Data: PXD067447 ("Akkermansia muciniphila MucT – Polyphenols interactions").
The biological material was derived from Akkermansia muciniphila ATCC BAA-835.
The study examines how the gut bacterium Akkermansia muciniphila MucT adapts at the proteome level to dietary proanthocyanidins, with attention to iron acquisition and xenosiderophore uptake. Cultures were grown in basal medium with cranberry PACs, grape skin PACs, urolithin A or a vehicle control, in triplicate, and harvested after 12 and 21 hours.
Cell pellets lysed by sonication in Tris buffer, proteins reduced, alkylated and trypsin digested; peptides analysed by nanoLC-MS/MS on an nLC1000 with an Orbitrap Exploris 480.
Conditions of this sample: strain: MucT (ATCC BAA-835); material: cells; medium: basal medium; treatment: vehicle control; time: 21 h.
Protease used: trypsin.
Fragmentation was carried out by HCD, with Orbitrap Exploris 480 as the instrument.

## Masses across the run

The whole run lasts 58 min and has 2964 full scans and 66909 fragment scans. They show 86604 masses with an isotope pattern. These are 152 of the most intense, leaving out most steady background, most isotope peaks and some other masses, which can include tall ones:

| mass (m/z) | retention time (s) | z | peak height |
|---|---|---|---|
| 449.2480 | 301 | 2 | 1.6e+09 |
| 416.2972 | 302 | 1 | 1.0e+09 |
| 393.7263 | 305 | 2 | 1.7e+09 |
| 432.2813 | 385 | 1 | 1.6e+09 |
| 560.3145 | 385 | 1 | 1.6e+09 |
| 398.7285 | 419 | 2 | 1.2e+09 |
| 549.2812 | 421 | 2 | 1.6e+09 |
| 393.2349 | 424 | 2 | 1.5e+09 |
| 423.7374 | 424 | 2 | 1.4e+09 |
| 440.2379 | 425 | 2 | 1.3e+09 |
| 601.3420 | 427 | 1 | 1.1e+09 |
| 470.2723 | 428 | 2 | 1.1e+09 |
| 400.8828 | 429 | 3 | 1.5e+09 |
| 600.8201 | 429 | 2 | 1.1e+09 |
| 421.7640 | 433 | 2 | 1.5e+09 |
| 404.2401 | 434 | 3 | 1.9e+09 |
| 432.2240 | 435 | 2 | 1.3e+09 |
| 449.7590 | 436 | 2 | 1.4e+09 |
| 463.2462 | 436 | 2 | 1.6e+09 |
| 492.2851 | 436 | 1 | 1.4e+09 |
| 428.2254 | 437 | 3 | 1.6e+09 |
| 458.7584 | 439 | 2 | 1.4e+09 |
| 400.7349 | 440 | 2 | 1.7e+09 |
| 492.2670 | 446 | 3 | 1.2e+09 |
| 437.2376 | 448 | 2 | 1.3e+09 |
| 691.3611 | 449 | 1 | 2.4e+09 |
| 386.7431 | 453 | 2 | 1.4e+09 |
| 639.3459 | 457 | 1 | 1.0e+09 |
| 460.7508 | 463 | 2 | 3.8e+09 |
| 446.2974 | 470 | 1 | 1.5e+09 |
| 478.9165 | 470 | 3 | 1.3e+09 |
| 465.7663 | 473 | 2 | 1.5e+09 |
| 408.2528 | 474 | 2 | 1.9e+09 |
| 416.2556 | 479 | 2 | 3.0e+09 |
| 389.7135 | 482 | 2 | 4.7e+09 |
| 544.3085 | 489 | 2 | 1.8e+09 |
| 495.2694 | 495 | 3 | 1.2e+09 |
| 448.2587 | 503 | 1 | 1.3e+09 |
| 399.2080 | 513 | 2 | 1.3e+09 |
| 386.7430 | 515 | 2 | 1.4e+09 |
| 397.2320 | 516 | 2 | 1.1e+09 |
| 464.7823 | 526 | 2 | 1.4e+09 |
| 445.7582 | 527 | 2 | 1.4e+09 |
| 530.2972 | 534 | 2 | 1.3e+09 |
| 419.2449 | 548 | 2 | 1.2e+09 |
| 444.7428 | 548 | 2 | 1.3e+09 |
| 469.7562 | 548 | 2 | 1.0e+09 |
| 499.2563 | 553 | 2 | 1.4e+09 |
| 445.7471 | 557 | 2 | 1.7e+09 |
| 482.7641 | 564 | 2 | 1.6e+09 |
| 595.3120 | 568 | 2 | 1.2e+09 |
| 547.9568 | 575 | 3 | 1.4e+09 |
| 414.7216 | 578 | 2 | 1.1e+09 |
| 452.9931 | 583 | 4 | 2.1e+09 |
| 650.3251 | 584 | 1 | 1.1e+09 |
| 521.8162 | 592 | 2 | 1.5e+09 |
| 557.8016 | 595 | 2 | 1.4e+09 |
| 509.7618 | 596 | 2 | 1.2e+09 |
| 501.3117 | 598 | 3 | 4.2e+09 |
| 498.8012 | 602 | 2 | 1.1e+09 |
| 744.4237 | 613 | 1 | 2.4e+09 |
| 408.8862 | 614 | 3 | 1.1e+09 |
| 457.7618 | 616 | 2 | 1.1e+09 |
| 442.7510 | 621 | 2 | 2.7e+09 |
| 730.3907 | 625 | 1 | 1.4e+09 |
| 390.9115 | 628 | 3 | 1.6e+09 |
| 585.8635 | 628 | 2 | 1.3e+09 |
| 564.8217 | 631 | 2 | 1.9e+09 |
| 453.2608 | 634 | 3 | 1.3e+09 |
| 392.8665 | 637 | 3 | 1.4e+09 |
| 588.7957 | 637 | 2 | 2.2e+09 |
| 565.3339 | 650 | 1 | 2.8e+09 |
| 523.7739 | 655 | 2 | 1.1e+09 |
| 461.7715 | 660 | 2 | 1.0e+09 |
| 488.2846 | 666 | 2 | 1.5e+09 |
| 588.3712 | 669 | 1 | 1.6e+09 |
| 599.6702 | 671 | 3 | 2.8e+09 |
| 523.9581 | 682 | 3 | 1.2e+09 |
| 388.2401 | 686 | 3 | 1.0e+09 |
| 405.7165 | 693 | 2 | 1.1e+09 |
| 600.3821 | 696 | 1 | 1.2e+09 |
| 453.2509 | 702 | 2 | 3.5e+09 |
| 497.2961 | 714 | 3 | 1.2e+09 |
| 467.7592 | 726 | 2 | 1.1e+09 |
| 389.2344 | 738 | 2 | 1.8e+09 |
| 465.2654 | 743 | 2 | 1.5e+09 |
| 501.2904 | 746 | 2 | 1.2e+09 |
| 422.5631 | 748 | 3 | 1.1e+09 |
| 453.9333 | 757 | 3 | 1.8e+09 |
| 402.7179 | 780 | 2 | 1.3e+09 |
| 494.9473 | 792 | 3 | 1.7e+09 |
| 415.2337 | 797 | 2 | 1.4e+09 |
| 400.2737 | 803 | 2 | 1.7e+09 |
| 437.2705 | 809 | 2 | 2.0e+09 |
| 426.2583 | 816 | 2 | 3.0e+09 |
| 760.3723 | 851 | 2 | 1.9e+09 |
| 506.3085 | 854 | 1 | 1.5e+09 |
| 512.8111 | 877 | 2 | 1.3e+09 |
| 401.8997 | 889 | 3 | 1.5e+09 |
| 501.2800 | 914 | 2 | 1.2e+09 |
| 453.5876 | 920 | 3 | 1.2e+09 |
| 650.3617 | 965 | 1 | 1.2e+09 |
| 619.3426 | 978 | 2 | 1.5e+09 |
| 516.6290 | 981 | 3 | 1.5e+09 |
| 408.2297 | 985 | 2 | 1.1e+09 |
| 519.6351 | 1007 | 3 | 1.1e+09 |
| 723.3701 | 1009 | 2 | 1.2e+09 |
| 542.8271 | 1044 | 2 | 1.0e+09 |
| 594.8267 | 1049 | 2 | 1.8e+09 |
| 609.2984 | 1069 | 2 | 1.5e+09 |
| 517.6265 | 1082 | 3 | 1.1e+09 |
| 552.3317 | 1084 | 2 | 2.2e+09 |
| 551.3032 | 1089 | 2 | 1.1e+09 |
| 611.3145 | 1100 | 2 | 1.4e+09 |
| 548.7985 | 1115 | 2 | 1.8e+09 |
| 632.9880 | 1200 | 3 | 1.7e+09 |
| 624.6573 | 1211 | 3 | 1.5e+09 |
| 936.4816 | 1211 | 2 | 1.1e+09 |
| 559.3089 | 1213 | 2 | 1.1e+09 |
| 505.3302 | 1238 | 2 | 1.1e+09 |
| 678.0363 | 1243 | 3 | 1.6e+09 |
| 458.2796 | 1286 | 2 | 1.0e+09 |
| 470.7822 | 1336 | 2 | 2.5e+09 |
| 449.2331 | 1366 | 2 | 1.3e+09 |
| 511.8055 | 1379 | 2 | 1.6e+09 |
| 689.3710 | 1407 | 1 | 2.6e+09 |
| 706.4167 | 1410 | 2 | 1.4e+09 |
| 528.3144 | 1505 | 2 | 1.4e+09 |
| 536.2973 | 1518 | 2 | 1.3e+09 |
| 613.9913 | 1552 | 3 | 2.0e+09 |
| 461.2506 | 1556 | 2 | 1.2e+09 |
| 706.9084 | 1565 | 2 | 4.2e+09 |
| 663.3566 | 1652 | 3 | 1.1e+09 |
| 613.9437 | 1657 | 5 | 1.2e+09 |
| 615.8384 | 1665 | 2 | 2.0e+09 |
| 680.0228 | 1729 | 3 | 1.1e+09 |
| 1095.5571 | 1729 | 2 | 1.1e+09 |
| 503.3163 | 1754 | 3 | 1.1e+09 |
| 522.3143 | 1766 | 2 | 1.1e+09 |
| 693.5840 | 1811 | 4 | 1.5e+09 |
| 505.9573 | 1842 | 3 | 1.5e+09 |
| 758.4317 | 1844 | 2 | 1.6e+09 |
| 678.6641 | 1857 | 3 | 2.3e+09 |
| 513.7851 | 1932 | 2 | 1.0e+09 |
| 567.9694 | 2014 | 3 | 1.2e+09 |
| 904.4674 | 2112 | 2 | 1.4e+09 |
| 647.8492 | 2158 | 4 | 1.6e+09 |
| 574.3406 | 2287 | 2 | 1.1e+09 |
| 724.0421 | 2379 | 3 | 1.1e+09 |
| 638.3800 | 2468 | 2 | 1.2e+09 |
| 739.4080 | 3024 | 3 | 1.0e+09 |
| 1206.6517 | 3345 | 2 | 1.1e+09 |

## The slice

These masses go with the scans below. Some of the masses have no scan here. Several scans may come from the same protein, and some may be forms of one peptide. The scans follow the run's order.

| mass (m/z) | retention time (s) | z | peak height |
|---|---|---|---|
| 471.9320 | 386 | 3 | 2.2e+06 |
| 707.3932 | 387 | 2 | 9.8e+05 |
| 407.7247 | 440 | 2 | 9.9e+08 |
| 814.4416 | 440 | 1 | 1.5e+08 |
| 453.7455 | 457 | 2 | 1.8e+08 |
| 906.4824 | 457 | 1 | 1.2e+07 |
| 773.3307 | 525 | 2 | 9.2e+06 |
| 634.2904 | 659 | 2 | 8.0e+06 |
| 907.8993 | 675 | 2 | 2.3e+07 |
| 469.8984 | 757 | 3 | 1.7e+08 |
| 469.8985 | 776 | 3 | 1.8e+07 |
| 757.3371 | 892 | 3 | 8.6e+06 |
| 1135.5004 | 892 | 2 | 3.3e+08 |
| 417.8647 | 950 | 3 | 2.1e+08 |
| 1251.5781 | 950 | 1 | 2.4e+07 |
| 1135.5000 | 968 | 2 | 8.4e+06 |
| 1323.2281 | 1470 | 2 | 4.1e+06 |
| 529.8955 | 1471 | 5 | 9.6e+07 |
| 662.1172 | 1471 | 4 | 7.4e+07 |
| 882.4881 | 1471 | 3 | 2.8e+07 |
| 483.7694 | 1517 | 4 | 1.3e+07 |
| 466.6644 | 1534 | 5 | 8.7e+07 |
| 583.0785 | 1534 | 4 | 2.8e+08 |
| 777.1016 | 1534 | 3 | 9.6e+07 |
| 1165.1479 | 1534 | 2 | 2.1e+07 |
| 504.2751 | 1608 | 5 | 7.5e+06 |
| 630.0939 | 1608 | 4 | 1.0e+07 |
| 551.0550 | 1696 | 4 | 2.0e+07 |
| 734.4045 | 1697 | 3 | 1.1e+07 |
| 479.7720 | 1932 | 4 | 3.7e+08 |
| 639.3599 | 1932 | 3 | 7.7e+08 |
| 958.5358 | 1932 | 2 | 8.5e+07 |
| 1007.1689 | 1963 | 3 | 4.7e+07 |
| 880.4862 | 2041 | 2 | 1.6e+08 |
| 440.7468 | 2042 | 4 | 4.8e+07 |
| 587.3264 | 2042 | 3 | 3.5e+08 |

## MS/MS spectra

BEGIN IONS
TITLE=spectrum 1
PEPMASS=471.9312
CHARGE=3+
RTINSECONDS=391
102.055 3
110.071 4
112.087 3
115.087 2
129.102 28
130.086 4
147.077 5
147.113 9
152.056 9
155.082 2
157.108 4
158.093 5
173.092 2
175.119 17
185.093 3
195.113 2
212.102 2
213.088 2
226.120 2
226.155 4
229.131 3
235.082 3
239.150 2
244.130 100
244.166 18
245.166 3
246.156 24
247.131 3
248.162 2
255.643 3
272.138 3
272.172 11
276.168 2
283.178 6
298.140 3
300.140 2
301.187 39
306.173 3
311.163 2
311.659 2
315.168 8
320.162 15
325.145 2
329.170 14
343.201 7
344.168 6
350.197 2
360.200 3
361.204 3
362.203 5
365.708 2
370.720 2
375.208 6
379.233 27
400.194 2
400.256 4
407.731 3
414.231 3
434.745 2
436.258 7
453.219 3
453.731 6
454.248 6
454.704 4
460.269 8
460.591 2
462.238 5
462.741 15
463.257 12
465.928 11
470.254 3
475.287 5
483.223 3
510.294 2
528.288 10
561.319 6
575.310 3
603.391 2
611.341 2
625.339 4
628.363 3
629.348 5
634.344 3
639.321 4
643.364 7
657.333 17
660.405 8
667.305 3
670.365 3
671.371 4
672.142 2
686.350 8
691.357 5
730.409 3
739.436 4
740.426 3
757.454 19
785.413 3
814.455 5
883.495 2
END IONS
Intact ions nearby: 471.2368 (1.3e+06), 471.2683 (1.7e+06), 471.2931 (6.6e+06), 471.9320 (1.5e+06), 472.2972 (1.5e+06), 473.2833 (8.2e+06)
Leading candidate: ERNKEPGKINTK (near certain)
From: Beta-galactosidase (Amuc_0771, B2UQ71)
What each peak is: 147.113 is y1, 248.162 is y2, 362.203 is y3, 475.287 is y4, 660.405 is y6, 757.454 is y7, 379.233 is y7^2, 400.194 is b3, 528.288 is b4, 657.333 is b5, 329.170 is b5^2, 470.254 is b8^2, 634.344 is b11^2, 129.102 is y1-H2O, 130.086 is y1-NH3, 173.092 is y3-NH3^2, 740.426 is y7-NH3, 370.720 is y7-NH3^2, 434.745 is y8-H2O^2, 255.643 is b4-H2O^2, 639.321 is b5-H2O, 320.162 is b5-H2O^2, 575.310 is b10-NH3^2, 625.339 is b11-H2O^2, 102.055 is a1, 465.928 is precursor-H2O^3, 283.178 is PGK internal, 112.087 is imm(R-NH3)

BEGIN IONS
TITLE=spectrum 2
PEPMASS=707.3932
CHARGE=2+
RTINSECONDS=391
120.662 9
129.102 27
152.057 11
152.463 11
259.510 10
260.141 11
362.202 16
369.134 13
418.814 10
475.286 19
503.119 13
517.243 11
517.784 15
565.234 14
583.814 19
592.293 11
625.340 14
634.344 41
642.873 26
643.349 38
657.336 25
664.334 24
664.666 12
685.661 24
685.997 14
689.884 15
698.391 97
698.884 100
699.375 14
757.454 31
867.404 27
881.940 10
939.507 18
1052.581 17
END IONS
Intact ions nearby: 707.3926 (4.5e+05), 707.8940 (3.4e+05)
The same neutral mass as scan 1, at another charge and at about the same time. Shared peaks include that scan's b5, b11^2, y3, y4 and y7.
Leading candidate: ERNKEPGKINTK (near certain)
From: Beta-galactosidase (Amuc_0771, B2UQ71)
What each peak is: 362.202 is y3, 475.286 is y4, 757.454 is y7, 642.873 is y11^2, 657.336 is b5, 939.507 is b8, 1052.581 is b9, 583.814 is b10^2, 634.344 is b11^2, 129.102 is y1-H2O, 517.784 is b9-H2O^2, 625.340 is b11-H2O^2, 698.391 is precursor-H2O^2, 698.884 is precursor-NH3^2

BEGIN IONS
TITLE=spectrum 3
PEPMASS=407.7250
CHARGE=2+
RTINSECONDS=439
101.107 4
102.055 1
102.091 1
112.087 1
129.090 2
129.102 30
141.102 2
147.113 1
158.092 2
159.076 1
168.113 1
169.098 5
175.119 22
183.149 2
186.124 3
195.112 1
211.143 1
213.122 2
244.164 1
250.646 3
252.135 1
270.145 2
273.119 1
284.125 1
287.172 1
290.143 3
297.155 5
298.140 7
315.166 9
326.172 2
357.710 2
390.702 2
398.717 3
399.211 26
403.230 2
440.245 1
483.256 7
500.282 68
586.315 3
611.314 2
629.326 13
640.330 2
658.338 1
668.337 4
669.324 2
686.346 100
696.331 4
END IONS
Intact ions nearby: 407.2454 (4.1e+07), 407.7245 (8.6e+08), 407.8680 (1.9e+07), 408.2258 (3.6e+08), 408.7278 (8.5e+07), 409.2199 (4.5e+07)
Leading candidate: KGEPIDR (near certain)
From: Small ribosomal subunit protein bS21 (rpsU, B2UNE2)
What each peak is: 175.119 is y1, 290.143 is y2, 403.230 is y3, 500.282 is y4, 250.646 is y4^2, 629.326 is y5, 686.346 is y6, 186.124 is b2, 315.166 is b3, 640.330 is b6, 158.092 is y1-NH3, 273.119 is y2-NH3, 483.256 is y4-NH3, 611.314 is y5-H2O, 668.337 is y6-H2O, 669.324 is y6-NH3, 168.113 is b2-H2O, 169.098 is b2-NH3, 297.155 is b3-H2O, 298.140 is b3-NH3, 101.107 is a1, 287.172 is a3, 398.717 is precursor-H2O^2, 399.211 is precursor-NH3^2, 183.149 is PI-CO internal, 211.143 is PI internal, 284.125 is GEP internal, 326.172 is PID internal, 102.055 is imm(E), 112.087 is imm(R-NH3)

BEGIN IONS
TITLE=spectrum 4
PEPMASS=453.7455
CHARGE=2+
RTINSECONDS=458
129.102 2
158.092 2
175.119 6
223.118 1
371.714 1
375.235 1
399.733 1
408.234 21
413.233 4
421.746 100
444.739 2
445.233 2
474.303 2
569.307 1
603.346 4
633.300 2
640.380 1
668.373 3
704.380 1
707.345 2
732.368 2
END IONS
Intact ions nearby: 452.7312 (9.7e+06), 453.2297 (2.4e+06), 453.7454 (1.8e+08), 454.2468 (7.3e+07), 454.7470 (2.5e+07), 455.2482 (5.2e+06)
Leading candidate: M(ox)REVTVR (near certain)
From: Small ribosomal subunit protein bS21 (rpsU, B2UNE2)
What each peak is: 175.119 is y1, 375.235 is y3, 474.303 is y4, 603.346 is y5, 633.300 is b5, 732.368 is b6, 158.092 is y1-NH3, 371.714 is y6-NH3^2, 569.307 is b5-CH4SO, 668.373 is b6-CH4SO, 704.380 is a6, 421.746 is precursor-CH4SO^2, 444.739 is precursor-H2O^2, 445.233 is precursor-NH3^2

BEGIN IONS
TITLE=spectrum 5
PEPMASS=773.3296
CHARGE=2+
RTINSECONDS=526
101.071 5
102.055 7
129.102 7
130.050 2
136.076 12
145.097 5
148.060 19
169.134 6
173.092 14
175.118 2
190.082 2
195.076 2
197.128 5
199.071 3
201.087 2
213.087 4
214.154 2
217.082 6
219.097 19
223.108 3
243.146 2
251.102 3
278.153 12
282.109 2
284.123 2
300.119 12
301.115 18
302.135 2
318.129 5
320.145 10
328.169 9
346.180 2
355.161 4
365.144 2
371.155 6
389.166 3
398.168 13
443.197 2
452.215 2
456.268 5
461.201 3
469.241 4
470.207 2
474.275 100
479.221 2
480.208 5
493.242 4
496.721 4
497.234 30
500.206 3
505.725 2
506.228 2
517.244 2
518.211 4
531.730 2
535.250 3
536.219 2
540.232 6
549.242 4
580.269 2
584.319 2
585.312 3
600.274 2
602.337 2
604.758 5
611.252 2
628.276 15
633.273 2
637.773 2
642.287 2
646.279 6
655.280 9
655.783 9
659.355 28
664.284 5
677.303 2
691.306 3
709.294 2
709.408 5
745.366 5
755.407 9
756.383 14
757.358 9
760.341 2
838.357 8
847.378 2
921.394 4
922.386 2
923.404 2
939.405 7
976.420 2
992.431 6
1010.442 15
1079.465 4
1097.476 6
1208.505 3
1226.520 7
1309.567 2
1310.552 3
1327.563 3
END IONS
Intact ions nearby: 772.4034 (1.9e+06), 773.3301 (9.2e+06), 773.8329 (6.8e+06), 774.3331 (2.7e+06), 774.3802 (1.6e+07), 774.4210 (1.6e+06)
Leading candidate: YSNKSEETASETAE (near certain)
From: Small ribosomal subunit protein bS21 (rpsU, B2UNE2)
What each peak is: 148.060 is y1, 219.097 is y2, 320.145 is y3, 536.219 is y5, 251.102 is b2, 365.144 is b3, 493.242 is b4, 580.269 is b5, 838.357 is b7, 939.405 is b8, 470.207 is b8^2, 1010.442 is b9, 505.725 is b9^2, 1097.476 is b10, 549.242 is b10^2, 1226.520 is b11, 1327.563 is b12, 664.284 is b12^2, 130.050 is y1-H2O, 201.087 is y2-H2O, 302.135 is y3-H2O, 518.211 is y5-H2O, 691.306 is b6-H2O, 921.394 is b8-H2O, 922.386 is b8-NH3, 461.201 is b8-H2O^2, 992.431 is b9-H2O, 496.721 is b9-H2O^2, 1079.465 is b10-H2O, 540.232 is b10-H2O^2, 1208.505 is b11-H2O, 604.758 is b11-H2O^2, 655.280 is b12-H2O^2, 223.108 is a2, 300.119 is SET-H2O internal, 318.129 is SET internal, 389.166 is ETAS internal, 102.055 is imm(E), 136.076 is imm(Y), 506.228 is b9^2 isotope, 655.783 is b12-H2O^2 isotope

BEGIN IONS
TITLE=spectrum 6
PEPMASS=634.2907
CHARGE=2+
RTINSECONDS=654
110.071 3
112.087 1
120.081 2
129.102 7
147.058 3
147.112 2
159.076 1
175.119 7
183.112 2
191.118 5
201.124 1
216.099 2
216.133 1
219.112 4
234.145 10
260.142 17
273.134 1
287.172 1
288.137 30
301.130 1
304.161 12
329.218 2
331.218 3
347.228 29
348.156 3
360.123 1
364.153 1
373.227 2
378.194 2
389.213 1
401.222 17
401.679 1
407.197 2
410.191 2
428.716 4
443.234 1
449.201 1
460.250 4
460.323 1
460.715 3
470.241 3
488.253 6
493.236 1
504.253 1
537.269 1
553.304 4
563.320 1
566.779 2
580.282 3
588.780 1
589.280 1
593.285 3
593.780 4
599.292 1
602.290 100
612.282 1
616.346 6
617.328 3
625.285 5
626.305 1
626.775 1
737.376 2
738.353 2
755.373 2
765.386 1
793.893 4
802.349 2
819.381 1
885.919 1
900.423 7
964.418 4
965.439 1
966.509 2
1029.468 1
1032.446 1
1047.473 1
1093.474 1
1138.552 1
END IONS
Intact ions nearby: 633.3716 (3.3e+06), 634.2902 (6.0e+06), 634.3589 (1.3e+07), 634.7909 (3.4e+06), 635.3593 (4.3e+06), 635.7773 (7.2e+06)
Leading candidate: AFETPM(ox)DERR (likely)
From: Small ribosomal subunit protein bS21 (rpsU, B2UNE2), if the peptide is right
What each peak is: 175.119 is y1, 331.218 is y2, 819.381 is y6, 410.191 is y6^2, 460.715 is y7^2, 219.112 is b2, 348.156 is b3, 449.201 is b4, 443.234 is y3-NH3, 755.373 is y6-CH4SO, 802.349 is y6-NH3, 378.194 is y6-CH4SO^2, 401.679 is y6-NH3^2, 428.716 is y7-CH4SO^2, 1032.446 is y8-NH3, 1029.468 is b9-CH4SO, 191.118 is a2, 602.290 is precursor-CH4SO^2, 625.285 is precursor-H2O^2, 112.087 is imm(R-NH3), 120.081 is imm(F)

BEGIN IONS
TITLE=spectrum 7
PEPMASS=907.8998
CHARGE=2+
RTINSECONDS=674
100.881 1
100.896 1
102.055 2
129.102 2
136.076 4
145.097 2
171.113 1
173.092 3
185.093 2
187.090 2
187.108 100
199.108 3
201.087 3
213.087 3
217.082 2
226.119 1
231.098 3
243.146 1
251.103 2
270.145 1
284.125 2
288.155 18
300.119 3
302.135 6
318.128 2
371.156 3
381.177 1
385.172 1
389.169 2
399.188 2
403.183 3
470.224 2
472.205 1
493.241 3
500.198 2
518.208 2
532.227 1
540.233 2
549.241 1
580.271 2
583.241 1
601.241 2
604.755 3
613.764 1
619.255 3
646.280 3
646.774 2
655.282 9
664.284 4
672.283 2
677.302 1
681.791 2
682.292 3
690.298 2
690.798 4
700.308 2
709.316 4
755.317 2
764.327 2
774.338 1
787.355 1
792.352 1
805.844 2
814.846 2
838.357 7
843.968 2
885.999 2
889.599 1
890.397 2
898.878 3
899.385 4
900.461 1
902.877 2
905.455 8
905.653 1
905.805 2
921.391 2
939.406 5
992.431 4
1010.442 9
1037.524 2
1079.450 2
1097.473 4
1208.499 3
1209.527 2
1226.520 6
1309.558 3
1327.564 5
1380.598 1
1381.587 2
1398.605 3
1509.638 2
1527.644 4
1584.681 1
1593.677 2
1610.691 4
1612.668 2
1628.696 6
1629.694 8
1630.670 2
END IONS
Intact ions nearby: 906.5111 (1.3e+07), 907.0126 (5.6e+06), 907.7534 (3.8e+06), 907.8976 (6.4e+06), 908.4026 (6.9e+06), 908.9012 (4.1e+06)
Compared with scan 5, this peptide measures about 269.14 Da heavier. Shared peaks include that scan's b7, b8, b9, b10, b10^2, b11, b12 and b12^2.
Leading candidate: YSNKSEETASETAETPA (near certain)
From: Small ribosomal subunit protein bS21 (rpsU, B2UNE2)
What each peak is: 187.108 is y2, 288.155 is y3, 251.103 is b2, 493.241 is b4, 580.271 is b5, 709.316 is b6, 838.357 is b7, 939.406 is b8, 1010.442 is b9, 1097.473 is b10, 549.241 is b10^2, 1226.520 is b11, 613.764 is b11^2, 1327.564 is b12, 664.284 is b12^2, 1398.605 is b13, 1527.644 is b14, 764.327 is b14^2, 1628.696 is b15, 814.846 is b15^2, 270.145 is y3-H2O, 399.188 is y4-H2O, 470.224 is y5-H2O, 787.355 is y8-H2O, 774.338 is y15-NH3^2, 921.391 is b8-H2O, 992.431 is b9-H2O, 540.233 is b10-H2O^2, 1208.499 is b11-H2O, 604.755 is b11-H2O^2, 1309.558 is b12-H2O, 655.282 is b12-H2O^2, 1380.598 is b13-H2O, 1381.587 is b13-NH3, 690.798 is b13-H2O^2, 1509.638 is b14-H2O, 755.317 is b14-H2O^2, 1610.691 is b15-H2O, 805.844 is b15-H2O^2, 899.385 is precursor-NH3^2, 145.097 is TA-CO internal, 171.113 is TP-CO internal, 173.092 is TA internal, 199.108 is TP internal, 201.087 is AE internal, 213.087 is ET-H2O internal, 217.082 is SE internal, 231.098 is ET internal, 243.146 is NK internal, 284.125 is ETA-H2O internal, 300.119 is SET-H2O internal, 302.135 is ETA internal, 318.128 is SET internal, 389.169 is ETAS internal, 403.183 is TAET internal, 102.055 is imm(E), 136.076 is imm(Y), 1629.694 is b15 isotope

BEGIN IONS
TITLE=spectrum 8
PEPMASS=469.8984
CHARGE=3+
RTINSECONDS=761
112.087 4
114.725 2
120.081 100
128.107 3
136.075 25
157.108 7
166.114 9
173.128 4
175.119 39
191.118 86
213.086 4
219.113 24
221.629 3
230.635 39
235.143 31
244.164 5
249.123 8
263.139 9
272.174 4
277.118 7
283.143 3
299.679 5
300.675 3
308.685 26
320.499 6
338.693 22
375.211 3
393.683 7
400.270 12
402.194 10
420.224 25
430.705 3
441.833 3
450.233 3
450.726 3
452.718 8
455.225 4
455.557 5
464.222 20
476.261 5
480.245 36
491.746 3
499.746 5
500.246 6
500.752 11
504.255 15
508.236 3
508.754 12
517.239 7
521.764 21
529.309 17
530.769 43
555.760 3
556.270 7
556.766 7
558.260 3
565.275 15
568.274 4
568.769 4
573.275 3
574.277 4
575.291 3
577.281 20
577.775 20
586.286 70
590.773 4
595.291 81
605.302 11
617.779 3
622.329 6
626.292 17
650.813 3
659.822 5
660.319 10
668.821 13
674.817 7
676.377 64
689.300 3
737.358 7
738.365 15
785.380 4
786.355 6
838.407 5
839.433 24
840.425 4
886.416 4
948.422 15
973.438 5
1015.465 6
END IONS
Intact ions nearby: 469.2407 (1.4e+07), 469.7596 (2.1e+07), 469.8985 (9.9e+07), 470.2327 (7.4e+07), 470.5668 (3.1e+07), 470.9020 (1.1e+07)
Leading candidate: unassigned

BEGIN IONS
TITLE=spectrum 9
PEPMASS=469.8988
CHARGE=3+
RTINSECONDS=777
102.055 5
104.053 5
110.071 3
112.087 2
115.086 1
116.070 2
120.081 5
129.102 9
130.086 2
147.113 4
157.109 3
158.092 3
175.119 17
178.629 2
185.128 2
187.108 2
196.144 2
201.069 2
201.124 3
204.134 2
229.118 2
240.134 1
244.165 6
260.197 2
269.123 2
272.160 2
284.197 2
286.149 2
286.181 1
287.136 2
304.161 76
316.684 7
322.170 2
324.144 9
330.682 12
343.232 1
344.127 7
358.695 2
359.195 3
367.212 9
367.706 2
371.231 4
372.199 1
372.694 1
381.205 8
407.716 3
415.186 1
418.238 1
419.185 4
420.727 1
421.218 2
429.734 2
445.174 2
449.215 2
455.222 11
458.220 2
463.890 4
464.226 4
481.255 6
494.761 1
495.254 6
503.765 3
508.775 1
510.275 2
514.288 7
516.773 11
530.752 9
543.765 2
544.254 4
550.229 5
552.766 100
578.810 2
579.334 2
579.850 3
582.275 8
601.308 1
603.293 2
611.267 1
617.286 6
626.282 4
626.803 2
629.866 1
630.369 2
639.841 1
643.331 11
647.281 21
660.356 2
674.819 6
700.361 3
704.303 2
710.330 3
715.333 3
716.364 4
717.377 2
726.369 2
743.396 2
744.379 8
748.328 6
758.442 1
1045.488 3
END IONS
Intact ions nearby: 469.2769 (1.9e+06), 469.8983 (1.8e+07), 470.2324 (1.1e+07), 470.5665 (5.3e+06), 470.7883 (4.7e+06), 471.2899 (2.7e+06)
Leading candidate: RRAFETPMDER (near certain)
From: Small ribosomal subunit protein bS21 (rpsU, B2UNE2)
What each peak is: 175.119 is y1, 304.161 is y2, 419.185 is y3, 550.229 is y4, 647.281 is y5, 324.144 is y5^2, 748.328 is y6, 157.109 is b2^2, 660.356 is b5, 330.682 is b5^2, 381.205 is b6^2, 429.734 is b7^2, 495.254 is b8^2, 552.766 is b9^2, 617.286 is b10^2, 158.092 is y1-NH3, 286.149 is y2-H2O, 287.136 is y2-NH3, 514.288 is b4-NH3, 643.331 is b5-NH3, 322.170 is b5-NH3^2, 743.396 is b6-H2O, 744.379 is b6-NH3, 372.199 is b6-H2O^2, 372.694 is b6-NH3^2, 420.727 is b7-H2O^2, 421.218 is b7-NH3^2, 543.765 is b9-H2O^2, 544.254 is b9-NH3^2, 463.890 is precursor-H2O^3, 464.226 is precursor-NH3^3, 344.127 is PMD internal, 445.174 is TPMD internal, 102.055 is imm(E), 104.053 is imm(M), 112.087 is imm(R-NH3), 120.081 is imm(F)

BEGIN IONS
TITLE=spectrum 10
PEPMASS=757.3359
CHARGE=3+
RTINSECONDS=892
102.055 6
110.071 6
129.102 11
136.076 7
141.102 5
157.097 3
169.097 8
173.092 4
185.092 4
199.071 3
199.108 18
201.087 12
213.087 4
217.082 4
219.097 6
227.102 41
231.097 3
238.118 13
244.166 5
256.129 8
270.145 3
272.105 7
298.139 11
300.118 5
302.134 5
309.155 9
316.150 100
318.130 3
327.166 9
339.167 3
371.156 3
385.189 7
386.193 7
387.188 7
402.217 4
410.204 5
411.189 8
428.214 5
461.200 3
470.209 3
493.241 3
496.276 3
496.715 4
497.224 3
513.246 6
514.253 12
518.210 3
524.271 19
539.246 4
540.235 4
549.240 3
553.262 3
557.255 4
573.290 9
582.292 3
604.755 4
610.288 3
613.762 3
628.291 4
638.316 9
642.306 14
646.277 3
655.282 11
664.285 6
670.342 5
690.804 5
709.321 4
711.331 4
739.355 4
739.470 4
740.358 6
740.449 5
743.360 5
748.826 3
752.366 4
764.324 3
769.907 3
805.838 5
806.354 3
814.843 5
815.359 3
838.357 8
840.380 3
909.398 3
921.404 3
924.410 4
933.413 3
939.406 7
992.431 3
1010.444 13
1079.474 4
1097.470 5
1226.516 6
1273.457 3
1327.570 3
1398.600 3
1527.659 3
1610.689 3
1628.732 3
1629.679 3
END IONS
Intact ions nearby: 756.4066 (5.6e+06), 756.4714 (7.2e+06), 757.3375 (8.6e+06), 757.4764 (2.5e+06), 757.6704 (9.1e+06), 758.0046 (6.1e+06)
Compared with scan 7, the neutral mass is about 455.20 Da heavier. Recurring here: that scan's b10^2, b11, b11^2, b12, b12^2, b13, b14^2 and b15^2. Moved by the same mass: scan 7's y2 to 642.306 (y7 here), y3 to 743.360 (y8 here).
Leading candidate: YSNKSEETASETAETPASAPEA (near certain)
From: Small ribosomal subunit protein bS21 (rpsU, B2UNE2)
What each peak is: 219.097 is y2, 316.150 is y3, 387.188 is y4, 642.306 is y7, 743.360 is y8, 493.241 is b4, 709.321 is b6, 838.357 is b7, 939.406 is b8, 470.209 is b8^2, 1010.444 is b9, 1097.470 is b10, 549.240 is b10^2, 1226.516 is b11, 613.762 is b11^2, 1327.570 is b12, 664.285 is b12^2, 1398.600 is b13, 764.324 is b14^2, 814.843 is b15^2, 201.087 is y2-H2O, 298.139 is y3-H2O, 238.118 is b4-H2O^2, 461.200 is b8-H2O^2, 992.431 is b9-H2O, 496.715 is b9-H2O^2, 540.235 is b10-H2O^2, 604.755 is b11-H2O^2, 655.282 is b12-H2O^2, 690.804 is b13-H2O^2, 1610.689 is b15-H2O, 805.838 is b15-H2O^2, 933.413 is b18-H2O^2, 141.102 is PA-CO internal, 169.097 is PA internal, 173.092 is TA internal, 199.071 is SE-H2O internal, 199.108 is TP internal, 213.087 is ET-H2O internal, 217.082 is SE internal, 227.102 is PE internal, 231.097 is ET internal, 256.129 is PAS internal, 270.145 is TPA internal, 300.118 is SET-H2O internal, 302.134 is ETA internal, 318.130 is SET internal, 327.166 is PASA internal, 553.262 is PASAPE internal, 102.055 is imm(E), 136.076 is imm(Y)

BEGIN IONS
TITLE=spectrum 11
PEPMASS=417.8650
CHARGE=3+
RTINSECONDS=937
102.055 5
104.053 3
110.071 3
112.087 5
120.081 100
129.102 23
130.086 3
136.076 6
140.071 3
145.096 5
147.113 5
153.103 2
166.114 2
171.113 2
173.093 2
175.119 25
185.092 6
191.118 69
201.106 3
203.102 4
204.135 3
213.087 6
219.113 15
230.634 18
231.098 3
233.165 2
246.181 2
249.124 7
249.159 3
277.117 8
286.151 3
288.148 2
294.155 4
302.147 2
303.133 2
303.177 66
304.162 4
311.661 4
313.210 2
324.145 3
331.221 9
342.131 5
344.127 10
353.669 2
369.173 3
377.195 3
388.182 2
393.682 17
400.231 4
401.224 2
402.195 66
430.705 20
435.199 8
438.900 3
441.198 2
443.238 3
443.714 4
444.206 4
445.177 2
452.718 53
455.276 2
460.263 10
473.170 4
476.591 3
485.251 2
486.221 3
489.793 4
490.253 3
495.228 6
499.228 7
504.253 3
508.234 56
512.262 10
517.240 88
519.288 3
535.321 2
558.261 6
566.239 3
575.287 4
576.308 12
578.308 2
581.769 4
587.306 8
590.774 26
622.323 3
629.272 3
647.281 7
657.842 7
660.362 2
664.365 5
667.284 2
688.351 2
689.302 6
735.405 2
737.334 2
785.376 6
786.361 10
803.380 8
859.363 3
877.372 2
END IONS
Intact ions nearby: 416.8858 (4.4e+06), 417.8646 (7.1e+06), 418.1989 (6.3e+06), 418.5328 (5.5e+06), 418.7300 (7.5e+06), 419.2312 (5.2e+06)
Leading candidate: AFETPMDERR (near certain)
From: Small ribosomal subunit protein bS21 (rpsU, B2UNE2)
What each peak is: 175.119 is y1, 331.221 is y2, 166.114 is y2^2, 460.263 is y3, 230.634 is y3^2, 575.287 is y4, 288.148 is y4^2, 353.669 is y5^2, 803.380 is y6, 402.195 is y6^2, 452.718 is y7^2, 302.147 is y7^3, 517.240 is y8^2, 590.774 is y9^2, 219.113 is b2, 313.210 is y2-H2O, 443.238 is y3-NH3, 558.261 is y4-NH3, 689.302 is y5-NH3, 785.376 is y6-H2O, 786.361 is y6-NH3, 393.682 is y6-NH3^2, 443.714 is y7-H2O^2, 444.206 is y7-NH3^2, 508.234 is y8-H2O^2, 581.769 is y9-H2O^2, 191.118 is a2, 203.102 is ET-CO internal, 213.087 is ET-H2O internal, 231.098 is ET internal, 249.124 is FE-CO internal, 277.117 is FE internal, 286.151 is ER internal, 344.127 is PMD internal, 445.177 is TPMD internal, 473.170 is PMDE internal, 629.272 is PMDER internal, 102.055 is imm(E), 104.053 is imm(M), 112.087 is imm(R-NH3), 120.081 is imm(F)

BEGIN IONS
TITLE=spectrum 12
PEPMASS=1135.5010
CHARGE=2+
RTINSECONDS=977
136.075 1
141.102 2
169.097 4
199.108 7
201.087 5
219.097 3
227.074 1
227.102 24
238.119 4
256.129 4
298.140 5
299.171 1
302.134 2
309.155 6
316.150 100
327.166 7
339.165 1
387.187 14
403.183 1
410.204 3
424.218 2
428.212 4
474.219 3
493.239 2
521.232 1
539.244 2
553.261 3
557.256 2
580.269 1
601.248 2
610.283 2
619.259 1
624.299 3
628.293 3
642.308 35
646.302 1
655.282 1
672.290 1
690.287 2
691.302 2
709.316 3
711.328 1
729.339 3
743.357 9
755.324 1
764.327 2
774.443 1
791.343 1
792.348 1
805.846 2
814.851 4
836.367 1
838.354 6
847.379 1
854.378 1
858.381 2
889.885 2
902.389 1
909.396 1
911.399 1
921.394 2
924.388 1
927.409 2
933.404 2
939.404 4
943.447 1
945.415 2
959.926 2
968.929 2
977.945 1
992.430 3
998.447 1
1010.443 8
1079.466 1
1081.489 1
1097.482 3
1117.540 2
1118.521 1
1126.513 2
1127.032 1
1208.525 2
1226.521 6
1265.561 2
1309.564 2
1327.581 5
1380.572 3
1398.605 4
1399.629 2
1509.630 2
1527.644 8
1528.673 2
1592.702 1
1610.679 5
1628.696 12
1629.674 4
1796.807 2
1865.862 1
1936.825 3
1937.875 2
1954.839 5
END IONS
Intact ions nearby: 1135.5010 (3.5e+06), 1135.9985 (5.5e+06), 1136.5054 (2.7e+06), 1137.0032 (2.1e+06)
Same neutral mass as scan 10, at another charge. Shared peaks include scan 10's b13, b14^2, b15^2, y2, y3, y4, y7 and y8.
Leading candidate: YSNKSEETASETAETPASAPEA (near certain)
From: Small ribosomal subunit protein bS21 (rpsU, B2UNE2)
What each peak is: 219.097 is y2, 316.150 is y3, 387.187 is y4, 474.219 is y5, 642.308 is y7, 743.357 is y8, 943.447 is y10, 493.239 is b4, 580.269 is b5, 709.316 is b6, 838.354 is b7, 939.404 is b8, 1010.443 is b9, 1097.482 is b10, 1226.521 is b11, 1327.581 is b12, 1398.605 is b13, 1527.644 is b14, 764.327 is b14^2, 1628.696 is b15, 814.851 is b15^2, 1796.807 is b17, 1954.839 is b19, 201.087 is y2-H2O, 298.140 is y3-H2O, 624.299 is y7-H2O, 854.378 is y9-H2O, 691.302 is b6-H2O, 921.394 is b8-H2O, 992.430 is b9-H2O, 1079.466 is b10-H2O, 1309.564 is b12-H2O, 655.282 is b12-H2O^2, 1380.572 is b13-H2O, 1509.630 is b14-H2O, 755.324 is b14-H2O^2, 1610.679 is b15-H2O, 805.846 is b15-H2O^2, 889.885 is b17-H2O^2, 933.404 is b18-H2O^2, 1936.825 is b19-H2O, 968.929 is b19-H2O^2, 141.102 is PA-CO internal, 169.097 is PA internal, 199.108 is TP internal, 227.102 is PE internal, 238.119 is PAS-H2O internal, 256.129 is PAS internal, 302.134 is ETA internal, 327.166 is PASA internal, 403.183 is TAET internal, 424.218 is PASAP internal, 553.261 is PASAPE internal, 136.075 is imm(Y)

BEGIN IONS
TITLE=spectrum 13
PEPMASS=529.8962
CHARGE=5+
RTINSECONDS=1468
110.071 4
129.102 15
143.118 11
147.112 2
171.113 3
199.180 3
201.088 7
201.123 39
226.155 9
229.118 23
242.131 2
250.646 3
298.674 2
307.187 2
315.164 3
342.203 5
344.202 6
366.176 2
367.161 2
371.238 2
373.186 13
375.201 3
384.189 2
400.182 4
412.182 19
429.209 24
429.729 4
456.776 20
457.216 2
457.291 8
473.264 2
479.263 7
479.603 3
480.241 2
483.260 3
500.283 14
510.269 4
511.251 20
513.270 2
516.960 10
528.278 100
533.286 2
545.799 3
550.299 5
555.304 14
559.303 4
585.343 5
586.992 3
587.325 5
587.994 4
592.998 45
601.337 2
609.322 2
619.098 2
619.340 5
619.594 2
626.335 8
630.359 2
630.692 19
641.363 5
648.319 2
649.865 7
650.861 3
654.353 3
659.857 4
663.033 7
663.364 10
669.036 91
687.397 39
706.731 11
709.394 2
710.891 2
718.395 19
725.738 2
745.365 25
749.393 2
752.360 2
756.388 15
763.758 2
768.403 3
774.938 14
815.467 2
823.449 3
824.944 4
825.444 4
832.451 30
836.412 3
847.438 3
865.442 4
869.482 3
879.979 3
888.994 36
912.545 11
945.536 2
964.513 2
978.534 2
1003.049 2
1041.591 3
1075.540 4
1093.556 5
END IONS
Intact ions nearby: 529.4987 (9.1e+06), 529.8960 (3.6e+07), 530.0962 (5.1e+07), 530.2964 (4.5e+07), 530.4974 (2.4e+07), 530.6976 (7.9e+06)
Leading candidate: KGENVIDILDLHEKEPKPVRGMK (near certain)
From: Beta-galactosidase (Amuc_0771, B2UQ71)
What each peak is: 147.112 is y1, 687.397 is y6, 344.202 is y6^2, 912.545 is y8, 456.776 is y8^2, 1041.591 is y9, 585.343 is y10^2, 649.865 is y11^2, 718.395 is y12^2, 479.263 is y12^3, 774.938 is y13^2, 516.960 is y13^3, 832.451 is y14^2, 555.304 is y14^3, 888.994 is y15^2, 592.998 is y15^3, 945.536 is y16^2, 630.692 is y16^3, 1003.049 is y17^2, 669.036 is y17^3, 706.731 is y18^3, 315.164 is b3, 429.209 is b4, 528.278 is b5, 641.363 is b6, 756.388 is b7, 129.102 is y1-H2O, 473.264 is y4-H2O, 709.394 is y12-H2O^2, 823.449 is y14-H2O^2, 879.979 is y15-H2O^2, 412.182 is b4-NH3, 510.269 is b5-H2O, 511.251 is b5-NH3, 500.283 is a5, 201.123 is ID-CO internal, 226.155 is PK internal, 229.118 is ID internal, 342.203 is IDI internal, 366.176 is DLH internal, 400.182 is GENV internal, 110.071 is imm(H)

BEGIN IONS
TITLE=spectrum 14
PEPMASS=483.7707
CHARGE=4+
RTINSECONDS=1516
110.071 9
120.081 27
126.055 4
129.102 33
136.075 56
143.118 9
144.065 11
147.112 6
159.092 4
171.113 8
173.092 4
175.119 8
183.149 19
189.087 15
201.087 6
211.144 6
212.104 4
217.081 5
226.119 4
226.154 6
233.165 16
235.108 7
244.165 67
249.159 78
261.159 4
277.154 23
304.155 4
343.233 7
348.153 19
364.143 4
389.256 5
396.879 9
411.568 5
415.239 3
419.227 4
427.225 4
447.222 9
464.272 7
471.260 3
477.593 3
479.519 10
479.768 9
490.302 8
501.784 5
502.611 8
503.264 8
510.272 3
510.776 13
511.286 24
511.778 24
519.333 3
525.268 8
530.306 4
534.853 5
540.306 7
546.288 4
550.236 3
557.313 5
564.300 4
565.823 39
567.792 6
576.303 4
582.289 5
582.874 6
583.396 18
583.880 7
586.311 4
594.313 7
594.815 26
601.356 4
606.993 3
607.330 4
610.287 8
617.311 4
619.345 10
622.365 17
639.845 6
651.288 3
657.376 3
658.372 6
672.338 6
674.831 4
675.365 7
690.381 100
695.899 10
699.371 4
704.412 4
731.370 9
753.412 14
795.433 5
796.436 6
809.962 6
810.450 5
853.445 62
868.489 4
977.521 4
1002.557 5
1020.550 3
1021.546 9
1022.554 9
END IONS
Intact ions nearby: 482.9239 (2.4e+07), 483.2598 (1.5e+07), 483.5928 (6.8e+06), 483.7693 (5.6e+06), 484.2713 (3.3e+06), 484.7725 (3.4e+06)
Leading candidate: LKTKLDVEGILDEM(ox)RR (very likely)
From: Small ribosomal subunit protein bS21 (rpsU, B2UNE2)
What each peak is: 175.119 is y1, 304.155 is y4^2, 503.264 is y8^2, 567.792 is y9^2, 617.311 is y10^2, 674.831 is y11^2, 731.370 is y12^2, 795.433 is y13^2, 564.300 is y14^3, 606.993 is y15^3, 343.233 is b3, 464.272 is b8^2, 471.260 is y8-CH4SO^2, 699.371 is y12-CH4SO^2, 479.519 is precursor-NH3^4, 479.768 is precursor-NH3^4 isotope, 607.330 is y15^3 isotope

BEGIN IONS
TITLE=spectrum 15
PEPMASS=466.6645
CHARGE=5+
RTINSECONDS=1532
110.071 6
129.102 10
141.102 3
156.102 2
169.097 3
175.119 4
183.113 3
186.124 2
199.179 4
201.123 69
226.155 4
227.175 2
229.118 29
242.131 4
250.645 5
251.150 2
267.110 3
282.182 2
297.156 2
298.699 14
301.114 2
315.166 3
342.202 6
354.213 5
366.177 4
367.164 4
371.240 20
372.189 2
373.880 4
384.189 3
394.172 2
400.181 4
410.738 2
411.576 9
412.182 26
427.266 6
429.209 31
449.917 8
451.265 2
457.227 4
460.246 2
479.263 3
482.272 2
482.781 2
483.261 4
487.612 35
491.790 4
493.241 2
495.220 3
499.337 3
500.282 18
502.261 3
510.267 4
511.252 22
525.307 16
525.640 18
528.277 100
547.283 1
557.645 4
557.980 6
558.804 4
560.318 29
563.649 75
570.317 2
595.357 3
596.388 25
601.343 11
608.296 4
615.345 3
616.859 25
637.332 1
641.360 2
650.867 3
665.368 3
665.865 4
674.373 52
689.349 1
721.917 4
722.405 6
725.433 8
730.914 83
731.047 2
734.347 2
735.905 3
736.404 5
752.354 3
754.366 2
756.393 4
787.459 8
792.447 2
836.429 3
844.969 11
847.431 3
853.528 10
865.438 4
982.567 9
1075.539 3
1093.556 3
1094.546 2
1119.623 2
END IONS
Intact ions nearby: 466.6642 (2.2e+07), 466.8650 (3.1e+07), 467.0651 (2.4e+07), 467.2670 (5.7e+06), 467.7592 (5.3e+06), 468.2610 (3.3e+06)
Against scan 13, the neutral mass is about 316.16 Da lighter. Recurring here: scan 13's b3, b4, b5, b6 and b7. Shifted by that mass, divided by the ion's charge: scan 13's y6 to 371.240 (y3 here), y8 to 596.388 (y5 here), y8^2 to 298.699 (y5^2 here), y9 to 725.433 (y6 here), y10^2 to 427.266 (y7^2 here).
Leading candidate: KGENVIDILDLHEKEPKPVR (near certain)
From: Beta-galactosidase (Amuc_0771, B2UQ71)
What each peak is: 175.119 is y1, 371.240 is y3, 499.337 is y4, 596.388 is y5, 298.699 is y5^2, 725.433 is y6, 853.528 is y7, 427.266 is y7^2, 1119.623 is y9, 560.318 is y9^2, 373.880 is y9^3, 616.859 is y10^2, 411.576 is y10^3, 730.914 is y12^2, 487.612 is y12^3, 787.459 is y13^2, 525.307 is y13^3, 844.969 is y14^2, 563.649 is y14^3, 601.343 is y15^3, 186.124 is b2, 315.166 is b3, 429.209 is b4, 528.277 is b5, 641.360 is b6, 756.393 is b7, 982.567 is b9, 674.373 is b12^2, 449.917 is b12^3, 354.213 is y3-NH3, 721.917 is y12-H2O^2, 722.405 is y12-NH3^2, 169.097 is b2-NH3, 297.156 is b3-H2O, 412.182 is b4-NH3, 510.267 is b5-H2O, 511.252 is b5-NH3, 482.781 is b9-H2O^2, 665.368 is b12-H2O^2, 500.282 is a5, 199.179 is IL-CO internal, 201.123 is ID-CO internal, 226.155 is PK internal, 227.175 is IL internal, 229.118 is ID internal, 251.150 is LH internal, 267.110 is HE internal, 301.114 is GEN internal, 342.202 is IDI internal, 366.177 is DLH internal, 400.181 is GENV internal, 457.227 is DILD internal, 479.263 is LDLH internal, 495.220 is DLHE internal, 110.071 is imm(H), 525.640 is y13^3 isotope

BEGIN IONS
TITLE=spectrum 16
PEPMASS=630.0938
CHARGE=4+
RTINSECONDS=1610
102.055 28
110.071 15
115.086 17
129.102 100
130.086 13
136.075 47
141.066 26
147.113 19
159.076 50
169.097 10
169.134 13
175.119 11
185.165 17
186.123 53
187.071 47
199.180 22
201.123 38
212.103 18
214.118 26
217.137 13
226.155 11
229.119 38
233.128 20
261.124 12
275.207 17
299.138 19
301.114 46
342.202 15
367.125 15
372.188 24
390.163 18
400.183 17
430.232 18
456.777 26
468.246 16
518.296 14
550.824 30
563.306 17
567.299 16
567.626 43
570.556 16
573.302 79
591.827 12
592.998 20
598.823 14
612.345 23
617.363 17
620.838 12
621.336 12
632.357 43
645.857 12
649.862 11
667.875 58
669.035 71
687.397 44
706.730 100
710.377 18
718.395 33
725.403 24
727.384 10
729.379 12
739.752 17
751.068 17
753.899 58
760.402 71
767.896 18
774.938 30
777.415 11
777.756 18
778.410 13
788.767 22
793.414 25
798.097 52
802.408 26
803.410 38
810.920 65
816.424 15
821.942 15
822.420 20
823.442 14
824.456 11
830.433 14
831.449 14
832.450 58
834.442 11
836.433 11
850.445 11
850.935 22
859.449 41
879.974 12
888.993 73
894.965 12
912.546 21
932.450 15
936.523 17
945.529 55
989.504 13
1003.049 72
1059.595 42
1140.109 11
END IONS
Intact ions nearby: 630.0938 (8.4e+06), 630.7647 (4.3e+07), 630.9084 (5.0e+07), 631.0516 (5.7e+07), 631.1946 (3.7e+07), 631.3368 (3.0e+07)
Compared with scan 13, this peptide measures about 128.10 Da lighter. Shared peaks include that scan's y13^2, y14^2, y15^2, y15^3, y16^2, y17^2, y17^3 and y18^3. Moved by the same mass: that scan's b3 to 187.071 (b2 here), b4 to 301.114 (b3 here), b5 to 400.183 (b4 here).
Leading candidate: GENVIDILDLHEKEPKPVRGMK (near certain)
From: Beta-galactosidase (Amuc_0771, B2UQ71)
What each peak is: 147.113 is y1, 687.397 is y6, 912.546 is y8, 456.777 is y8^2, 649.862 is y11^2, 718.395 is y12^2, 774.938 is y13^2, 832.450 is y14^2, 888.993 is y15^2, 592.998 is y15^3, 945.529 is y16^2, 1003.049 is y17^2, 669.035 is y17^3, 1059.595 is y18^2, 706.730 is y18^3, 739.752 is y19^3, 187.071 is b2, 301.114 is b3, 400.183 is b4, 803.410 is b14^2, 129.102 is y1-H2O, 130.086 is y1-NH3, 261.124 is y2-NH3, 823.442 is y14-H2O^2, 936.523 is y16-H2O^2, 159.076 is a2, 372.188 is a4, 342.202 is IDI internal, 102.055 is imm(E), 110.071 is imm(H)

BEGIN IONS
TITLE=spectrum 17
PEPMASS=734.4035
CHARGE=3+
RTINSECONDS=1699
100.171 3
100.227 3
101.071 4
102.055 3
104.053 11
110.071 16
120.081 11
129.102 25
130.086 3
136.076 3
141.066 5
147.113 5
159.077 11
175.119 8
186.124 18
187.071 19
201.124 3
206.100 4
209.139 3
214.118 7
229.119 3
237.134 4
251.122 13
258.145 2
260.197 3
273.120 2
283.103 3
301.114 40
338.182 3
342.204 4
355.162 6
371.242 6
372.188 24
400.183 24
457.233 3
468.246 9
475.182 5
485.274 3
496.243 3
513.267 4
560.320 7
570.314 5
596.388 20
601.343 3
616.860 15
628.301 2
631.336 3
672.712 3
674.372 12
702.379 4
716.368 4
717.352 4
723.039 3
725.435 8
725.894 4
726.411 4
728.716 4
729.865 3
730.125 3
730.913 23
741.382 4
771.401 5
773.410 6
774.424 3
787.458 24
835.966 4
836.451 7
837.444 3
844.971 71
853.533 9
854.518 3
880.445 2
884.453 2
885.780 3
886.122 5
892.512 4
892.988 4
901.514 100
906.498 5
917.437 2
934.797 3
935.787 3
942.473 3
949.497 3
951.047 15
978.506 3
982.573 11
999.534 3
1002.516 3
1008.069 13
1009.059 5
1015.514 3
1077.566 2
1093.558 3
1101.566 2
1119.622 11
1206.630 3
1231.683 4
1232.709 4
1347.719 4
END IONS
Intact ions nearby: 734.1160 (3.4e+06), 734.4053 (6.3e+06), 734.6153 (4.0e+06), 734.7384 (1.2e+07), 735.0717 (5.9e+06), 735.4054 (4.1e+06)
Relative to scan 15, the neutral mass is about 128.10 Da lighter. Shared peaks include that scan's y6, y7, y9, y9^2, y10^2, y12^2, y13^2 and y14^2. Moved by the same mass: that scan's b3 to 187.071 (b2 here), b4 to 301.114 (b3 here), b5 to 400.183 (b4 here), b6 to 513.267 (b5 here), b7 to 628.301 (b6 here).
Leading candidate: GENVIDILDLHEKEPKPVR (near certain)
From: Beta-galactosidase (Amuc_0771, B2UQ71)
What each peak is: 175.119 is y1, 371.242 is y3, 186.124 is y3^2, 596.388 is y5, 725.435 is y6, 853.533 is y7, 982.573 is y8, 1119.622 is y9, 560.320 is y9^2, 1232.709 is y10, 616.860 is y10^2, 674.372 is y11^2, 730.913 is y12^2, 787.458 is y13^2, 844.971 is y14^2, 901.514 is y15^2, 951.047 is y16^2, 1008.069 is y17^2, 187.071 is b2, 301.114 is b3, 400.183 is b4, 513.267 is b5, 628.301 is b6, 741.382 is b7, 835.966 is y14-H2O^2, 892.512 is y15-H2O^2, 283.103 is b3-H2O, 496.243 is b5-NH3, 836.451 is b8-H2O, 837.444 is b8-NH3, 159.077 is a2, 273.120 is a3, 372.188 is a4, 485.274 is a5, 201.124 is ID-CO internal, 214.118 is NV internal, 229.119 is ID internal, 258.145 is EK internal, 342.204 is IDI internal, 457.233 is DILD internal, 102.055 is imm(E), 110.071 is imm(H)

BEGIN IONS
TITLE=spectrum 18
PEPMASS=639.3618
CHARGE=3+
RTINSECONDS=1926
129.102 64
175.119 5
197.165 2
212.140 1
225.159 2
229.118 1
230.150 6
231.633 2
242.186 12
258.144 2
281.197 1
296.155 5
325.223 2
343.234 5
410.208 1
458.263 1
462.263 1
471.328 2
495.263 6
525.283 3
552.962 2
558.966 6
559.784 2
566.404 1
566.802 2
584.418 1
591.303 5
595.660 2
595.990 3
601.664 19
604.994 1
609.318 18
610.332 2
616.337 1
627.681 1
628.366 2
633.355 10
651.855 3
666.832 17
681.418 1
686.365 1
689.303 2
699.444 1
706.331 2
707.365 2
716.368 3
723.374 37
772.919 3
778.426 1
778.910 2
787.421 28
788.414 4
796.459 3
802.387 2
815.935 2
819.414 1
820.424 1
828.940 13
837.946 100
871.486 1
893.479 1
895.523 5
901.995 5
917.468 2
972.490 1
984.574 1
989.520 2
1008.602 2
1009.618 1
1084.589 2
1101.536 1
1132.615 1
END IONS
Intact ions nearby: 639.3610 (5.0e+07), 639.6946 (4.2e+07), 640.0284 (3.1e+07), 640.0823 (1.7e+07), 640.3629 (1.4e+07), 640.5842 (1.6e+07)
Against scan 14, the neutral mass is about 15.99 Da lighter. The peaks in common include scan 14's b3 and y1. Moved by the same mass, divided by the ion's charge: scan 14's y4^2 to 296.155, y8^2 to 495.263, y9^2 to 559.784, y10^2 to 609.318, y11^2 to 666.832.
Leading candidate: LKTKLDVEGILDEMRR (near certain)
From: Small ribosomal subunit protein bS21 (rpsU, B2UNE2)
What each peak is: 175.119 is y1, 462.263 is y3, 231.633 is y3^2, 591.303 is y4, 296.155 is y4^2, 706.331 is y5, 819.414 is y6, 410.208 is y6^2, 989.520 is y8, 495.263 is y8^2, 559.784 is y9^2, 609.318 is y10^2, 666.832 is y11^2, 723.374 is y12^2, 787.421 is y13^2, 525.283 is y13^3, 837.946 is y14^2, 558.966 is y14^3, 901.995 is y15^2, 601.664 is y15^3, 242.186 is b2, 343.234 is b3, 471.328 is b4, 584.418 is b5, 699.444 is b6, 984.574 is b9, 871.486 is b15^2, 689.303 is y5-NH3, 802.387 is y6-NH3, 972.490 is y8-NH3, 1101.536 is y9-NH3, 778.910 is y13-NH3^2, 828.940 is y14-H2O^2, 893.479 is y15-NH3^2, 225.159 is b2-NH3, 325.223 is b3-H2O, 566.404 is b5-H2O, 633.355 is precursor-H2O^3, 212.140 is KT-H2O internal, 229.118 is LD internal, 230.150 is KT internal, 458.263 is TKLD internal, 820.424 is y6 isotope

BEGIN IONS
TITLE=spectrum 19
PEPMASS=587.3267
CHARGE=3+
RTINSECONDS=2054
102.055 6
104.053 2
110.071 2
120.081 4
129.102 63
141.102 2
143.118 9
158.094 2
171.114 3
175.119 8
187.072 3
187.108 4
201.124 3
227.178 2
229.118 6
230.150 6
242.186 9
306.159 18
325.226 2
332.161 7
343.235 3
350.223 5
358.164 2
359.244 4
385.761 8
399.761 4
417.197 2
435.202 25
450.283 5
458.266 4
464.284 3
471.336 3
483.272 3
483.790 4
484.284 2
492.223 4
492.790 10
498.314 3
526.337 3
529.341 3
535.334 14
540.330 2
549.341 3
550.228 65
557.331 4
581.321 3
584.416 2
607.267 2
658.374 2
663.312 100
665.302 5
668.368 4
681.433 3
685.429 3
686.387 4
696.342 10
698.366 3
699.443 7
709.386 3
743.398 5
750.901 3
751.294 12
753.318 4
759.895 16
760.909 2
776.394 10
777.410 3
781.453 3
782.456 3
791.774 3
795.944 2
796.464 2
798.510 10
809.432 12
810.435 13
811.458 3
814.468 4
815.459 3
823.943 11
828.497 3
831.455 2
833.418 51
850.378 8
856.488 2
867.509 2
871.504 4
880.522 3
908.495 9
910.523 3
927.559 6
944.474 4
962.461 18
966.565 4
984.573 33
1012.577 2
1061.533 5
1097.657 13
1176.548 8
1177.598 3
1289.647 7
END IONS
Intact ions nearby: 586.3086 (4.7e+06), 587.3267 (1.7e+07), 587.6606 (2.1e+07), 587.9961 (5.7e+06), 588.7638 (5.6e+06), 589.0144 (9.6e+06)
Against scan 18, the neutral mass is about 156.11 Da lighter. Recurring here: that scan's b2, b3, b4, b5, b6, b9 and y1. Moved by the same mass, divided by the ion's charge: that scan's y3 to 306.159 (y2 here), y4 to 435.202 (y3 here), y5 to 550.228 (y4 here), y6 to 663.312 (y5 here), y6^2 to 332.161 (y5^2 here).
Leading candidate: LKTKLDVEGILDEMR (near certain)
From: Small ribosomal subunit protein bS21 (rpsU, B2UNE2)
What each peak is: 175.119 is y1, 306.159 is y2, 435.202 is y3, 550.228 is y4, 663.312 is y5, 332.161 is y5^2, 776.394 is y6, 833.418 is y7, 962.461 is y8, 1061.533 is y9, 1176.548 is y10, 1289.647 is y11, 759.895 is y13^2, 823.943 is y14^2, 242.186 is b2, 343.235 is b3, 471.336 is b4, 584.416 is b5, 699.443 is b6, 350.223 is b6^2, 798.510 is b7, 399.761 is b7^2, 927.559 is b8, 464.284 is b8^2, 984.573 is b9, 492.790 is b9^2, 1097.657 is b10, 158.094 is y1-NH3, 417.197 is y3-H2O, 750.901 is y13-H2O^2, 325.226 is b3-H2O, 681.433 is b6-H2O, 910.523 is b8-NH3, 966.565 is b9-H2O, 483.790 is b9-H2O^2, 484.284 is b9-NH3^2, 540.330 is b10-H2O^2, 581.321 is precursor-H2O^3, 143.118 is GI-CO internal, 171.114 is GI internal, 187.072 is EG internal, 201.124 is LD-CO internal, 227.178 is IL internal, 229.118 is LD internal, 230.150 is KT internal, 358.164 is LDE internal, 102.055 is imm(E), 104.053 is imm(M)
Looks chimeric with: RFSFSALVVSGDMEGR/3 at m/z 586.63, with 492.223 is y4, 696.342 is b6, 809.432 is b7, 850.378 is y8, 908.495 is b8

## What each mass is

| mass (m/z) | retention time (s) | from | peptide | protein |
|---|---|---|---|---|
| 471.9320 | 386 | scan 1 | ERNKEPGKINTK | Beta-galactosidase (B2UQ71) |
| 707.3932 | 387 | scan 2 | ERNKEPGKINTK | Beta-galactosidase (B2UQ71) |
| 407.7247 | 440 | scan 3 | KGEPIDR | rpsU |
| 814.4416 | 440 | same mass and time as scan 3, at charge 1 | KGEPIDR | rpsU |
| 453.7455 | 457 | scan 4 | M(ox)REVTVR | rpsU |
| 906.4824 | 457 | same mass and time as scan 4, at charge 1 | M(ox)REVTVR | rpsU |
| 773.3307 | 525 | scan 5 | YSNKSEETASETAE | rpsU |
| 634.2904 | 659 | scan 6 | AFETPM(ox)DERR (uncertain) | rpsU, if the peptide is right |
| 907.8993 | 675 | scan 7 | YSNKSEETASETAETPA | rpsU |
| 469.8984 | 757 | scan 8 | no label | - |
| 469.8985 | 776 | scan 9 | RRAFETPMDER | rpsU |
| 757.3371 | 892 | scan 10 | YSNKSEETASETAETPASAPEA | rpsU |
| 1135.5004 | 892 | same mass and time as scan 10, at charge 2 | YSNKSEETASETAETPASAPEA | rpsU |
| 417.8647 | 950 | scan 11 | AFETPMDERR | rpsU |
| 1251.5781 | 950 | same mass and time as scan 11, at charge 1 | AFETPMDERR | rpsU |
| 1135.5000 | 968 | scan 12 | YSNKSEETASETAETPASAPEA | rpsU |
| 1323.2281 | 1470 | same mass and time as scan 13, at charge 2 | KGENVIDILDLHEKEPKPVRGMK | Beta-galactosidase (B2UQ71) |
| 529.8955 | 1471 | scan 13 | KGENVIDILDLHEKEPKPVRGMK | Beta-galactosidase (B2UQ71) |
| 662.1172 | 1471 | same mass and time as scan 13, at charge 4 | KGENVIDILDLHEKEPKPVRGMK | Beta-galactosidase (B2UQ71) |
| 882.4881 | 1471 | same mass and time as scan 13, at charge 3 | KGENVIDILDLHEKEPKPVRGMK | Beta-galactosidase (B2UQ71) |
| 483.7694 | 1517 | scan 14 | LKTKLDVEGILDEM(ox)RR | rpsU |
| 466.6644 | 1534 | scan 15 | KGENVIDILDLHEKEPKPVR | Beta-galactosidase (B2UQ71) |
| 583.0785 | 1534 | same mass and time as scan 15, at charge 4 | KGENVIDILDLHEKEPKPVR | Beta-galactosidase (B2UQ71) |
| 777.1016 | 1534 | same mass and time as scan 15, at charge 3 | KGENVIDILDLHEKEPKPVR | Beta-galactosidase (B2UQ71) |
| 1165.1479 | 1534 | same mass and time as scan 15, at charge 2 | KGENVIDILDLHEKEPKPVR | Beta-galactosidase (B2UQ71) |
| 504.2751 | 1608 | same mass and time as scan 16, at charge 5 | GENVIDILDLHEKEPKPVRGMK | Beta-galactosidase (B2UQ71) |
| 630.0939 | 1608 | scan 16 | GENVIDILDLHEKEPKPVRGMK | Beta-galactosidase (B2UQ71) |
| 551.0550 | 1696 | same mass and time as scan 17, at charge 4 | GENVIDILDLHEKEPKPVR | Beta-galactosidase (B2UQ71) |
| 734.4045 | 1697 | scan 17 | GENVIDILDLHEKEPKPVR | Beta-galactosidase (B2UQ71) |
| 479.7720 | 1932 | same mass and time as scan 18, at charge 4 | LKTKLDVEGILDEMRR | rpsU |
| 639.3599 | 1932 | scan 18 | LKTKLDVEGILDEMRR | rpsU |
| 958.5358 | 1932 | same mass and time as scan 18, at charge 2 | LKTKLDVEGILDEMRR | rpsU |
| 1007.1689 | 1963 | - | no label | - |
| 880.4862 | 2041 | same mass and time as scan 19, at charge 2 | LKTKLDVEGILDEMR | rpsU |
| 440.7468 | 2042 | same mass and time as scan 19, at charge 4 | LKTKLDVEGILDEMR | rpsU |
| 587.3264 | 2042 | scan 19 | LKTKLDVEGILDEMR | rpsU |

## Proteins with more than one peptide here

- Scans 1, 2, 13, 15, 16 and 17: 5 peptides of Beta-galactosidase (Amuc_0771, B2UQ71). These scans cover residues 603-637 of its 643 residues.
- Scans 3, 4, 5, 7, 9, 10, 11, 12, 14, 18 and 19: 9 peptides of Small ribosomal subunit protein bS21 (rpsU, B2UNE2). These scans cover residues 1-14, 19-46 and 62-83 of its 83 residues. Scan 6 may belong here too.